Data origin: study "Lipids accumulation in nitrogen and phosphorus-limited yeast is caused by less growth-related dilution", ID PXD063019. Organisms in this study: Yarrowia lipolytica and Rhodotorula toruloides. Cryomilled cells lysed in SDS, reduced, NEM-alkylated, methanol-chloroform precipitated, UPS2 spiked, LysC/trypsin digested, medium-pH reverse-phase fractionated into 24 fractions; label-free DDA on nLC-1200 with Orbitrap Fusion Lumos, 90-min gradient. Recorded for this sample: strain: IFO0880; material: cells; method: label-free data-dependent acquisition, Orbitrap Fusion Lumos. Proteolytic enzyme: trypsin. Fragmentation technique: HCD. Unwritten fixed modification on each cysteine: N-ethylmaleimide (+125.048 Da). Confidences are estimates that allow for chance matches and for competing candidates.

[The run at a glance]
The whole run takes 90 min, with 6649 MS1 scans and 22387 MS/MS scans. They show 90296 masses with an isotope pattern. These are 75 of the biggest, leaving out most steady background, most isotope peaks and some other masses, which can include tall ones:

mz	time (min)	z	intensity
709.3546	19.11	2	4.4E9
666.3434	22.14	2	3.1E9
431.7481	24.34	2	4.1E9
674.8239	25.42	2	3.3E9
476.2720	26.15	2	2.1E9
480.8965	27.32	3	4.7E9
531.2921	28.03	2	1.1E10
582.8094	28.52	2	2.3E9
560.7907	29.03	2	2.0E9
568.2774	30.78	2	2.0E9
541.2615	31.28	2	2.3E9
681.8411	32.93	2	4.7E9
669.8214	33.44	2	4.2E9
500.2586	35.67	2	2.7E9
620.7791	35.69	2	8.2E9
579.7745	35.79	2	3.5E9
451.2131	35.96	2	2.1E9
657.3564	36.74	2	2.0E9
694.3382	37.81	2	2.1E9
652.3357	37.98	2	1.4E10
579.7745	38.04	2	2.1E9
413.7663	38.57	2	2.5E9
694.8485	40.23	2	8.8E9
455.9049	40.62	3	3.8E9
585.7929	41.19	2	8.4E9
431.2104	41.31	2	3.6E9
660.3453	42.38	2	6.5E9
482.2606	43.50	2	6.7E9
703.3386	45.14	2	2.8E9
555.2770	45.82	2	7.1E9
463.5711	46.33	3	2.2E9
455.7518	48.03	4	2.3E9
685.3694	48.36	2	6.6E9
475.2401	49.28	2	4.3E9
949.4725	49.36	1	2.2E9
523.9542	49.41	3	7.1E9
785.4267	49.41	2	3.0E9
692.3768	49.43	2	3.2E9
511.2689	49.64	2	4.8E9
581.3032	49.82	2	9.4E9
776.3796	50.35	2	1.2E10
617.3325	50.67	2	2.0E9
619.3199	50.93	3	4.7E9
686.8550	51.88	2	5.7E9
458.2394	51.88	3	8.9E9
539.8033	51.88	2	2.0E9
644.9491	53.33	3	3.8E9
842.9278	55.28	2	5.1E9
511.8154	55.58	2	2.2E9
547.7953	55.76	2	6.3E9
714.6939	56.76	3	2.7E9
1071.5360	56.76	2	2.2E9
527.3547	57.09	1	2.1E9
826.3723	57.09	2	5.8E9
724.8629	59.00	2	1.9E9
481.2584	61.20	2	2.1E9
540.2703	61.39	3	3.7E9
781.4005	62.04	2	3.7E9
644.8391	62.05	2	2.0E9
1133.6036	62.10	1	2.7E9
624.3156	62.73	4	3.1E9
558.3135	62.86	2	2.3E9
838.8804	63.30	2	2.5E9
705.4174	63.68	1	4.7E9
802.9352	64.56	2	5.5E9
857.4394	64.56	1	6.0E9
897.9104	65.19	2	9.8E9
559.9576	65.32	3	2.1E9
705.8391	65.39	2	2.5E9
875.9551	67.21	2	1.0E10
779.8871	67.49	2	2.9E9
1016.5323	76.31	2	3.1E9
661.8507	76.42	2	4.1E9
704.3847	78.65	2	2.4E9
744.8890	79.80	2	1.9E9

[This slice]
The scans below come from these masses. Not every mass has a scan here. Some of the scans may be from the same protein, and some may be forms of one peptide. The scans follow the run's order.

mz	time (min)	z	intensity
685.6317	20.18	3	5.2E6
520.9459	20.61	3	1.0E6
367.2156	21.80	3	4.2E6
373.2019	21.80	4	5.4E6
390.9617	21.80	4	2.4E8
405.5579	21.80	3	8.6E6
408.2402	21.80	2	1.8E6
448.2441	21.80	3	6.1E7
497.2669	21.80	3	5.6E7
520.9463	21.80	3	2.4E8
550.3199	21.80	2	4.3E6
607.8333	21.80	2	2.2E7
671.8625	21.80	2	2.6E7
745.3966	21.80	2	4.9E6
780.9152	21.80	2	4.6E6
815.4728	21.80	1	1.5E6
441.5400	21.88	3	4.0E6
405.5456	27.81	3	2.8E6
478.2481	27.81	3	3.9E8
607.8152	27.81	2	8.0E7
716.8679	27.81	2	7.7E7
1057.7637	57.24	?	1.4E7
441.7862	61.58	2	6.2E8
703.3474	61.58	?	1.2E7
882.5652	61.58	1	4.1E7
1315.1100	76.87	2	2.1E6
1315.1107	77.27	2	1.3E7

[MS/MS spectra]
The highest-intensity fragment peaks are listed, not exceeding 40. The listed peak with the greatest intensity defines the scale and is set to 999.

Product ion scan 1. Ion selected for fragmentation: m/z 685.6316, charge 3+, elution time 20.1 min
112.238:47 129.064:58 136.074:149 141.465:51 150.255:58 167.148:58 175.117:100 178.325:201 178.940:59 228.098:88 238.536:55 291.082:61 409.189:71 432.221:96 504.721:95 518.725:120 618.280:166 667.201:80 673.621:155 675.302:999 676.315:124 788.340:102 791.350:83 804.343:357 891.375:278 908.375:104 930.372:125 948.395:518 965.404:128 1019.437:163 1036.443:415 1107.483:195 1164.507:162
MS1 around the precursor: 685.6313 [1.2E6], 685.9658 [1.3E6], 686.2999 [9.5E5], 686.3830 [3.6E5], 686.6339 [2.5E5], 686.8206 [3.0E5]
Candidate peptides:
1. SSAYAHQYGAAGSEGGEQER (confidence 99%)
Assignments: y1+ (175.117), y3+ (432.221), y5+ (618.280), y6+ (675.302), y7+ (804.343), y8+ (891.375), y9+ (948.395), y10+ (1019.437), y15++ (788.340), b8+ (908.375), b9+ (965.404), b10+ (1036.443), b10++ (518.725), b11+ (1107.483), b12+ (1164.507), b3-H2O+ (228.098), internal-GA (129.064), imm(Y) (136.074)

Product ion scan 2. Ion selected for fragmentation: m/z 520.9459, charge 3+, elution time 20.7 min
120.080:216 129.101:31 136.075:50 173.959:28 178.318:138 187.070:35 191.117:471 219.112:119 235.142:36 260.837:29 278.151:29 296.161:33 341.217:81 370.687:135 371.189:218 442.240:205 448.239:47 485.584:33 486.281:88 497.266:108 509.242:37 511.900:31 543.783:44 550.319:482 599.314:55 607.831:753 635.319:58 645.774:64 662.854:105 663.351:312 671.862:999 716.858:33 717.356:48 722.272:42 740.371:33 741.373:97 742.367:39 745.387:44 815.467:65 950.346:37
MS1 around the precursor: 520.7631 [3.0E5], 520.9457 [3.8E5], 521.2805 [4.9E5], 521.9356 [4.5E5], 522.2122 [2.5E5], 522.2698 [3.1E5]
Candidate peptides:
1. AFQDQRPGTSGLRK (confidence 90%)
Assignments: y8+ (815.467), y10++ (550.319), y11++ (607.831), y12++ (671.862), y13++ (745.387), y13+++ (497.266), b2+ (219.112), y1-H2O+ (129.101), y11-NH3++ (599.314), y12-H2O++ (662.854), y12-NH3++ (663.351), a2+ (191.117), imm(F) (120.080)

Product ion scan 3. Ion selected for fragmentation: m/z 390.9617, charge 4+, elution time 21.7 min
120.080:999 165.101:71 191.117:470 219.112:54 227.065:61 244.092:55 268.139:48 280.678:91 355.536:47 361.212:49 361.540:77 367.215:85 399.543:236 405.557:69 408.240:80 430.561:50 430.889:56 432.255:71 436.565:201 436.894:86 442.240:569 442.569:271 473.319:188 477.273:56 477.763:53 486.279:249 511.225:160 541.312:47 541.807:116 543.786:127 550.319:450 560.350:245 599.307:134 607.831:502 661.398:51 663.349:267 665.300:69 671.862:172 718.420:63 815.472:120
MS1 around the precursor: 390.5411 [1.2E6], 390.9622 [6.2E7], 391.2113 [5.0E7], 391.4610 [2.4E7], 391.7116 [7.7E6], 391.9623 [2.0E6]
The same neutral mass as scan 2, in a different charge state. The peaks in common include scan 2's b2+, y8+, y10++, y11++ and y12++.
Candidate peptides:
1. AFQDQRPGTSGLRK (confidence 99%)
Assignments: y4+ (473.319), y5+ (560.350), y5++ (280.678), y6+ (661.398), y7+ (718.420), y8+ (815.472), y8++ (408.240), y10++ (550.319), y10+++ (367.215), y11++ (607.831), y11+++ (405.557), y12++ (671.862), b2+ (219.112), y10-H2O++ (541.312), y10-NH3++ (541.807), y12-NH3++ (663.349), a2+ (191.117), internal-QD (244.092), imm(F) (120.080)

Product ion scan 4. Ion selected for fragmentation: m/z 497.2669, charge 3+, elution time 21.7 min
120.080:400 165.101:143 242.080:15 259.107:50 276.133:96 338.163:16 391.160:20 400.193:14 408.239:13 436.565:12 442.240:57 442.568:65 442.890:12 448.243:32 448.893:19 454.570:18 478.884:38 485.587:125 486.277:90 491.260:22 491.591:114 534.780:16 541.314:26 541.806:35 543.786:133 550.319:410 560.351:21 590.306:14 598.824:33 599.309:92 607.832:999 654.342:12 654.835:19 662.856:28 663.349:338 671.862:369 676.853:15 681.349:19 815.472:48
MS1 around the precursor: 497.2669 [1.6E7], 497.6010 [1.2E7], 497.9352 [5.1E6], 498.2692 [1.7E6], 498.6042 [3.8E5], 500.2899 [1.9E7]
Relative to scan 2, the neutral mass is about 71.04 Da lighter. Shared peaks include that scan's y8+, y10++, y11++ and y12++.
Candidate peptides:
1. FQDQRPGTSGLRK (confidence 90%)
Assignments: y5+ (560.351), y8+ (815.472), y8++ (408.239), y10++ (550.319), y11++ (607.832), y12++ (671.862), y12+++ (448.243), b2+ (276.133), b3+ (391.160), b5++ (338.163), y10-H2O++ (541.314), y10-NH3++ (541.806), y11-H2O++ (598.824), y12-H2O++ (662.856), b2-NH3+ (259.107), prec-H2O+++ (491.260), prec-NH3+++ (491.591), internal-DQR (400.193), imm(F) (120.080)

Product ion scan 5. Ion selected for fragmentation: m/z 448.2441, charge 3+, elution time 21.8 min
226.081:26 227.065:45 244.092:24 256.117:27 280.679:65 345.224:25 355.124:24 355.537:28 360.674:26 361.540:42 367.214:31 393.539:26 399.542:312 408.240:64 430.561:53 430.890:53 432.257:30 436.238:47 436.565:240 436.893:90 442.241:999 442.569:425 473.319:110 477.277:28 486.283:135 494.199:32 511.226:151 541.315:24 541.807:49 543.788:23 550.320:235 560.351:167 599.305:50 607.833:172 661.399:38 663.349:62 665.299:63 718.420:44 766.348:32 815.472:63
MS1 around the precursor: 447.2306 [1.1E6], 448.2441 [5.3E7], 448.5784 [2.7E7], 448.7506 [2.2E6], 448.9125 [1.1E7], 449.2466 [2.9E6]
Relative to scan 4, this peptide measures about 147.07 Da lighter. The two peak together, so the shorter may have broken off the longer in the ion source. Shared peaks include scan 4's y5+, y8+, y8++, y10++ and y11++. Moved by the same mass: that scan's b3+ to 244.092 (b2+ here).
Candidate peptides:
1. QDQRPGTSGLRK (confidence 99%)
Assignments: y4+ (473.319), y5+ (560.351), y5++ (280.679), y6+ (661.399), y7+ (718.420), y8+ (815.472), y8++ (408.240), y10++ (550.320), y10+++ (367.214), y11++ (607.833), b2+ (244.092), y10-H2O++ (541.315), y10-NH3++ (541.807), b2-H2O+ (226.081), b2-NH3+ (227.065), b3-NH3+ (355.124), b4-NH3+ (511.226), b4-NH3++ (256.117), b6-NH3+ (665.299), b7-NH3+ (766.348), prec-H2O+++ (442.241), prec-NH3+++ (442.569)

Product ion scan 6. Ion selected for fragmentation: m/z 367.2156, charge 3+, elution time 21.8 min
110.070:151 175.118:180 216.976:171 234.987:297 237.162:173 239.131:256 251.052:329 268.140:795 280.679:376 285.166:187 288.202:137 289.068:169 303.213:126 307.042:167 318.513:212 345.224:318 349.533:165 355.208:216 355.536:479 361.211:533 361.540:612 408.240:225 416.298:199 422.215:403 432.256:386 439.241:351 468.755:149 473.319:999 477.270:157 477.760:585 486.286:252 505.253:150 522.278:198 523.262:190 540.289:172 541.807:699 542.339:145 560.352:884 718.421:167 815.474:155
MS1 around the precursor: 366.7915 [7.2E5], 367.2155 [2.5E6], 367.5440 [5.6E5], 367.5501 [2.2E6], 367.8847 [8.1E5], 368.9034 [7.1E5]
Relative to scan 5, this peptide measures about 243.09 Da lighter. The two peak together, so the shorter may have broken off the longer in the ion source. The peaks in common include scan 5's y4+, y5+, y5++, y7+, y8+ and y8++. Shifted by that mass, divided by the ion's charge: scan 5's y11++ to 486.286 (y9++ here).
Candidate peptides:
1. QRPGTSGLRK (confidence 99%)
Assignments: y2+ (303.213), y3+ (416.298), y4+ (473.319), y4++ (237.162), y5+ (560.352), y5++ (280.679), y7+ (718.421), y8+ (815.474), y8++ (408.240), y9++ (486.286), b2+ (285.166), b4+ (439.241), b5+ (540.289), b9++ (477.270), y5-H2O+ (542.339), b2-NH3+ (268.140), b4-NH3+ (422.215), b5-H2O+ (522.278), b5-NH3+ (523.262), b9-NH3++ (468.755), prec-H2O+++ (361.211), prec-NH3+++ (361.540)

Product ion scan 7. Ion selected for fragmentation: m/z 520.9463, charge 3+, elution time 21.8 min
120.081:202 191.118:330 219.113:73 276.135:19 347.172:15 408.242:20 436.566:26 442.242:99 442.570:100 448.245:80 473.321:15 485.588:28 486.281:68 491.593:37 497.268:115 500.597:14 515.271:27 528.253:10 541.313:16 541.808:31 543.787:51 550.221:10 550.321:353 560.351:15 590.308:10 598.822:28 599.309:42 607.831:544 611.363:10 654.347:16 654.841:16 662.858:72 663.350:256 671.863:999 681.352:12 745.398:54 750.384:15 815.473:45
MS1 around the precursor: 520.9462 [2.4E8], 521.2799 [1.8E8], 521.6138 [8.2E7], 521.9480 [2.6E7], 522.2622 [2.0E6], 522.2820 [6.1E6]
The same neutral mass as scan 3, at another charge and at about the same time. Shared peaks include that scan's b2+, y4+, y5+, y8+, y8++, y10++, y11++ and y12++.
Candidate peptides:
1. AFQDQRPGTSGLRK (confidence 99%)
Assignments: y4+ (473.321), y5+ (560.351), y8+ (815.473), y8++ (408.242), y10++ (550.321), y11++ (607.831), y12++ (671.863), y12+++ (448.245), y13++ (745.398), y13+++ (497.268), b2+ (219.113), b3+ (347.172), y10-H2O++ (541.313), y10-NH3++ (541.808), y12-H2O++ (662.858), y12-NH3++ (663.350), a2+ (191.118), prec-NH3+++ (515.271), internal-FQ (276.135), internal-QDQR (528.253), imm(F) (120.081)

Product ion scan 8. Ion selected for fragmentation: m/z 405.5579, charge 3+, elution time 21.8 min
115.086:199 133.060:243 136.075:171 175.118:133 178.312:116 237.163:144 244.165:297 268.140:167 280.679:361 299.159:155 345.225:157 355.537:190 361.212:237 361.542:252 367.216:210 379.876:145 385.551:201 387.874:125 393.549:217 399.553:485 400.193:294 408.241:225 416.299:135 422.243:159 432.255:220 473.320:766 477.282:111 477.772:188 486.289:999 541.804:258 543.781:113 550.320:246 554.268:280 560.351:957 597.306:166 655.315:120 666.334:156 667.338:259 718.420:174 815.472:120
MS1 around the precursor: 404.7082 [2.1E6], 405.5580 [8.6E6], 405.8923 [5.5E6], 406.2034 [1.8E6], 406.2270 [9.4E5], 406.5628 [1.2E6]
Compared with scan 6, the neutral mass is about 115.03 Da heavier. The two peak together, so the shorter may have broken off the longer in the ion source. Recurring here: scan 6's y4+, y4++, y5+, y5++, y7+, y8+, y8++ and y9++. Moved by the same mass: scan 6's b2+ to 400.193 (b3+ here), b4+ to 554.268 (b5+ here), b5+ to 655.315 (b6+ here).
Candidate peptides:
1. DQRPGTSGLRK (confidence 99%)
Assignments: y3+ (416.299), y4+ (473.320), y4++ (237.163), y5+ (560.351), y5++ (280.679), y7+ (718.420), y8+ (815.472), y8++ (408.241), y9++ (486.289), y10++ (550.320), y10+++ (367.216), b3+ (400.193), b5+ (554.268), b6+ (655.315), y9-H2O++ (477.282), y10-NH3++ (541.804), prec-H2O+++ (399.553)

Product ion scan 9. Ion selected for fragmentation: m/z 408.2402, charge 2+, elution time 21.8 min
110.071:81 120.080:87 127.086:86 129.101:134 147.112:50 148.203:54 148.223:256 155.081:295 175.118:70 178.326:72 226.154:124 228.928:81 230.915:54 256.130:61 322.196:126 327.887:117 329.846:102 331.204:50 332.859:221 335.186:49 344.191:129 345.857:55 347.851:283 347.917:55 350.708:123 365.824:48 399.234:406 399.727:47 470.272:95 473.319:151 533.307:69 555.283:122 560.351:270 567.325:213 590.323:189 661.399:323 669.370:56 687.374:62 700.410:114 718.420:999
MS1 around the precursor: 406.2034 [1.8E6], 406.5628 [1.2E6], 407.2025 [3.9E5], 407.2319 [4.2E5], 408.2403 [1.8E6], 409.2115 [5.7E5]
Compared with scan 6, this peptide measures about 284.16 Da lighter. The peaks in common include that scan's y4+, y5+ and y7+. Shifted by that mass, divided by the ion's charge: scan 6's b4+ to 155.081 (b2+ here), b5+ to 256.130 (b3+ here), b9++ to 335.186 (b7++ here).
Candidate peptides:
1. PGTSGLRK (confidence 98%)
Assignments: y1+ (147.112), y4+ (473.319), y5+ (560.351), y6+ (661.399), y6++ (331.204), y7+ (718.420), b2+ (155.081), b3+ (256.130), b7+ (669.370), b7++ (335.186), y1-H2O+ (129.101), y6-H2O++ (322.196), y7-H2O+ (700.410), y7-H2O++ (350.708), a2+ (127.086), prec-H2O++ (399.234), prec-NH3++ (399.727)

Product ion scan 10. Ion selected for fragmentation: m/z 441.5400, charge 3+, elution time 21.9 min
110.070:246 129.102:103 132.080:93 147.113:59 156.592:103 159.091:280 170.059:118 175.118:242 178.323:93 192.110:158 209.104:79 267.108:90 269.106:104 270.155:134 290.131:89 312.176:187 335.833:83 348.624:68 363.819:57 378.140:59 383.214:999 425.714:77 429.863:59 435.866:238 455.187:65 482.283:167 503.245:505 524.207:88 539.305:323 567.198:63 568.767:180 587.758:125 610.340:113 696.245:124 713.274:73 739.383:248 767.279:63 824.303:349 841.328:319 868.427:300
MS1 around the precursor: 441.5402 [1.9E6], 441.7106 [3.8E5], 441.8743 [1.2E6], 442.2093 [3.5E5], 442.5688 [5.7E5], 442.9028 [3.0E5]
Candidate peptides:
1. WMHEEAGVAHR (confidence 99%)
Assignments: y1+ (175.118), y2+ (312.176), y2++ (156.592), y3+ (383.214), y3++ (192.110), y4+ (482.283), y5+ (539.305), y5++ (270.155), y6+ (610.340), y7+ (739.383), y8+ (868.427), y9++ (503.245), y9+++ (335.833), y10++ (568.767), b3+ (455.187), b5+ (713.274), b7+ (841.328), y8-H2O++ (425.714), a2+ (290.131), prec-NH3+++ (435.866), internal-AH (209.104), internal-HE (267.108), internal-MH (269.106), imm(H) (110.070), imm(W) (159.091)

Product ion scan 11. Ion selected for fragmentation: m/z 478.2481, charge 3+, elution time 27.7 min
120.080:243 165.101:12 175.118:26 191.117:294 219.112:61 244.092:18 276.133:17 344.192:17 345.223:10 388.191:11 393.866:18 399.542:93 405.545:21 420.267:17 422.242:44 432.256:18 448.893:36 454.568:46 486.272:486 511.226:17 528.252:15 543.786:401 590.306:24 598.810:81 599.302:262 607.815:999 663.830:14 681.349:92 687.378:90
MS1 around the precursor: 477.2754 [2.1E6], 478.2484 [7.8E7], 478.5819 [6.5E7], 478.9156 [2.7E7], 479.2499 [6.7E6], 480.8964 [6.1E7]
Against scan 2, this peptide measures about 128.09 Da lighter. Shared peaks include that scan's b2+. Moved by the same mass, divided by the ion's charge: scan 2's y8+ to 687.378 (y7+ here), y10++ to 486.272 (y9++ here), y11++ to 543.786 (y10++ here), y12++ to 607.815 (y11++ here), y13++ to 681.349 (y12++ here).
Candidate peptides:
1. AFQDQRPGTSGLR (confidence 99%)
Assignments: y1+ (175.118), y3+ (345.223), y4+ (432.256), y7+ (687.378), y7++ (344.192), y8++ (422.242), y9++ (486.272), y10++ (543.786), y11++ (607.815), y11+++ (405.545), y12++ (681.349), y12+++ (454.568), b2+ (219.112), y11-H2O++ (598.810), y11-NH3++ (599.302), a2+ (191.117), internal-QD (244.092), internal-FQ (276.133), internal-QDQR (528.252), imm(F) (120.080)

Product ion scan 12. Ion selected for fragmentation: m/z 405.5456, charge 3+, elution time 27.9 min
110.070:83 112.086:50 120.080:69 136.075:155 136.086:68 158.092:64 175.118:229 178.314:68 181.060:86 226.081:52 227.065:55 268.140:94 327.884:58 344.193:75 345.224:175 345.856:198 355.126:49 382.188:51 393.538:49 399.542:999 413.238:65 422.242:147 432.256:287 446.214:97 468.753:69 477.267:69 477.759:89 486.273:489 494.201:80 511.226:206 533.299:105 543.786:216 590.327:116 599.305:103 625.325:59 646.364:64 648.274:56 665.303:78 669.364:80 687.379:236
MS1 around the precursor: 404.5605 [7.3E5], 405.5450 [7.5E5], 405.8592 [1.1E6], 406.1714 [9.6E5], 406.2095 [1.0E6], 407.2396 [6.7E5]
Against scan 5, the neutral mass is about 128.10 Da lighter. Shifted by that mass: scan 5's y4+ to 345.224 (y3+ here), y5+ to 432.256 (y4+ here), y6+ to 533.299 (y5+ here), y7+ to 590.327 (y6+ here), y8+ to 687.379 (y7+ here).
Candidate peptides:
1. QDQRPGTSGLR (confidence 99%)
Assignments: y1+ (175.118), y3+ (345.224), y4+ (432.256), y5+ (533.299), y6+ (590.327), y7+ (687.379), y7++ (344.193), y8++ (422.242), y9++ (486.273), y10++ (543.786), y1-NH3+ (158.092), y7-H2O+ (669.364), y8-H2O++ (413.238), y9-H2O++ (477.267), y9-NH3++ (477.759), b2-H2O+ (226.081), b2-NH3+ (227.065), b3-NH3+ (355.126), b4-NH3+ (511.226), b6-NH3+ (665.303), prec-H2O+++ (399.542), imm(R-NH3) (112.086)

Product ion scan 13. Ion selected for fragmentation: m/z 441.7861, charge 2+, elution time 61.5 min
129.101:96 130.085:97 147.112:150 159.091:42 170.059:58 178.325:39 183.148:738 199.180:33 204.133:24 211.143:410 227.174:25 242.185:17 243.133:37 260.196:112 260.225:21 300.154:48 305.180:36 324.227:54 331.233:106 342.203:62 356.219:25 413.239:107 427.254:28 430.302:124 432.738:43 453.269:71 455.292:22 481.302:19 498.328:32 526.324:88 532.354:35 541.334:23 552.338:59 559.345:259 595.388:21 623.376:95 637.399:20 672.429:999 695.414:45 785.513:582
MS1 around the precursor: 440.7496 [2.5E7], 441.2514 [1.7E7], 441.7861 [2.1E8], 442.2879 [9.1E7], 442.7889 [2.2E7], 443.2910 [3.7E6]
Candidate peptides:
1. PLIEVALK (confidence 99%)
Assignments: y1+ (147.112), y2+ (260.196), y3+ (331.233), y4+ (430.302), y5+ (559.345), y6+ (672.429), y7+ (785.513), b2+ (211.143), b3+ (324.227), b4+ (453.269), b5+ (552.338), b6+ (623.376), y1-H2O+ (129.101), y1-NH3+ (130.085), y2-H2O+ (242.185), y5-H2O+ (541.334), a2+ (183.148), internal-LI-CO (199.180), internal-LI (227.174), internal-IE (243.133), internal-EVA (300.154), internal-IEV (342.203), internal-LIE (356.219), internal-IEVA (413.239)

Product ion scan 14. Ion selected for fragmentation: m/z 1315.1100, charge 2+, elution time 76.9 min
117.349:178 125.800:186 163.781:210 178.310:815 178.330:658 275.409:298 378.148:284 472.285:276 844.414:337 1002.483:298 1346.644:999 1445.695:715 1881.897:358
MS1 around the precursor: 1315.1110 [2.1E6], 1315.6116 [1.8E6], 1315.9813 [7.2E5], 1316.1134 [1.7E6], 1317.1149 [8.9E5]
Candidate peptides:
1. ELESAFASSDFVGSSLSATSSSTSFK (confidence 60%)
Assignments: y8+ (844.414), y10+ (1002.483), y14+ (1346.644), y15+ (1445.695), y19+ (1881.897)

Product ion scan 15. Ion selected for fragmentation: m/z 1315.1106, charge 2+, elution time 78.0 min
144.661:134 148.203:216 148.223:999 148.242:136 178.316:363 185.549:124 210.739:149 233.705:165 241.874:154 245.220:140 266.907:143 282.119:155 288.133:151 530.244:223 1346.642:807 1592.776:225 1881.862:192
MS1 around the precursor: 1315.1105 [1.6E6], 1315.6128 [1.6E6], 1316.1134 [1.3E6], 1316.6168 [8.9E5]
Candidate peptides:
1. ELESAFASSDFVGSSLSATSSSTSFK (confidence 60%)
Assignments: y14+ (1346.642), y16+ (1592.776), y19+ (1881.862), b5+ (530.244)

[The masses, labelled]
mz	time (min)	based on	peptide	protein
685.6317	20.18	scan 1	SSAYAHQYGAAGSEGGEQER	phosphoglucomutase (alpha-D-glucose-1,6-bisphosphate-dependent) (A0A0K3CLR6)
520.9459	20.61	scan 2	AFQDQRPGTSGLRK	phosphoglucomutase (alpha-D-glucose-1,6-bisphosphate-dependent) (A0A0K3CLR6)
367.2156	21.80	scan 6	QRPGTSGLRK	phosphoglucomutase (alpha-D-glucose-1,6-bisphosphate-dependent) (A0A0K3CLR6)
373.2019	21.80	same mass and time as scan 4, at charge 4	FQDQRPGTSGLRK	phosphoglucomutase (alpha-D-glucose-1,6-bisphosphate-dependent) (A0A0K3CLR6)
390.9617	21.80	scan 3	AFQDQRPGTSGLRK	phosphoglucomutase (alpha-D-glucose-1,6-bisphosphate-dependent) (A0A0K3CLR6)
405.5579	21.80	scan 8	DQRPGTSGLRK	phosphoglucomutase (alpha-D-glucose-1,6-bisphosphate-dependent) (A0A0K3CLR6)
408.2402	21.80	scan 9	PGTSGLRK	phosphoglucomutase (alpha-D-glucose-1,6-bisphosphate-dependent) (A0A0K3CLR6)
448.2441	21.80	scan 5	QDQRPGTSGLRK	phosphoglucomutase (alpha-D-glucose-1,6-bisphosphate-dependent) (A0A0K3CLR6)
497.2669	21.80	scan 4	FQDQRPGTSGLRK	phosphoglucomutase (alpha-D-glucose-1,6-bisphosphate-dependent) (A0A0K3CLR6)
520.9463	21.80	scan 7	AFQDQRPGTSGLRK	phosphoglucomutase (alpha-D-glucose-1,6-bisphosphate-dependent) (A0A0K3CLR6)
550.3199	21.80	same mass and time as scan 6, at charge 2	QRPGTSGLRK	phosphoglucomutase (alpha-D-glucose-1,6-bisphosphate-dependent) (A0A0K3CLR6)
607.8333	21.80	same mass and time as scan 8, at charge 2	DQRPGTSGLRK	phosphoglucomutase (alpha-D-glucose-1,6-bisphosphate-dependent) (A0A0K3CLR6)
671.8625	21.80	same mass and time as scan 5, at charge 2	QDQRPGTSGLRK	phosphoglucomutase (alpha-D-glucose-1,6-bisphosphate-dependent) (A0A0K3CLR6)
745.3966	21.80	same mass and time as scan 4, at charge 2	FQDQRPGTSGLRK	phosphoglucomutase (alpha-D-glucose-1,6-bisphosphate-dependent) (A0A0K3CLR6)
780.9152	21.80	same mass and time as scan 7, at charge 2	AFQDQRPGTSGLRK	phosphoglucomutase (alpha-D-glucose-1,6-bisphosphate-dependent) (A0A0K3CLR6)
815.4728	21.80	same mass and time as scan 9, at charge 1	PGTSGLRK	phosphoglucomutase (alpha-D-glucose-1,6-bisphosphate-dependent) (A0A0K3CLR6)
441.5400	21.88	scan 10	WMHEEAGVAHR	phosphoglucomutase (alpha-D-glucose-1,6-bisphosphate-dependent) (A0A0K3CLR6)
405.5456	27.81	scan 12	QDQRPGTSGLR	phosphoglucomutase (alpha-D-glucose-1,6-bisphosphate-dependent) (A0A0K3CLR6)
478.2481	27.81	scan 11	AFQDQRPGTSGLR	phosphoglucomutase (alpha-D-glucose-1,6-bisphosphate-dependent) (A0A0K3CLR6)
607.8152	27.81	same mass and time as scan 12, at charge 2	QDQRPGTSGLR	phosphoglucomutase (alpha-D-glucose-1,6-bisphosphate-dependent) (A0A0K3CLR6)
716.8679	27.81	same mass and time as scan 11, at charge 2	AFQDQRPGTSGLR	phosphoglucomutase (alpha-D-glucose-1,6-bisphosphate-dependent) (A0A0K3CLR6)
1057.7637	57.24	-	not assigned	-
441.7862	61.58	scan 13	PLIEVALK	phosphoglucomutase (alpha-D-glucose-1,6-bisphosphate-dependent) (A0A0K3CLR6)
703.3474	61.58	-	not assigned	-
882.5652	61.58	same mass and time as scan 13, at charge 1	PLIEVALK	phosphoglucomutase (alpha-D-glucose-1,6-bisphosphate-dependent) (A0A0K3CLR6)
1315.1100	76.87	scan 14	ELESAFASSDFVGSSLSATSSSTSFK (uncertain)	phosphoglucomutase (alpha-D-glucose-1,6-bisphosphate-dependent) (A0A0K3CLR6), if the peptide is right
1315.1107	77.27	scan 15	ELESAFASSDFVGSSLSATSSSTSFK (uncertain)	phosphoglucomutase (alpha-D-glucose-1,6-bisphosphate-dependent) (A0A0K3CLR6), if the peptide is right

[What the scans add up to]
- Scans 1, 2, 3, 4, 5, 6, 7, 8, 9, 10, 11, 12 and 13: 11 peptides of phosphoglucomutase (alpha-D-glucose-1,6-bisphosphate-dependent) (FGENESH: predicted gene_11.240, A0A0K3CLR6). These scans cover residues 707-717, 1120-1139, 1233-1246 and 1756-1763 of its 2206 residues. Scans 14 and 15 may belong here too.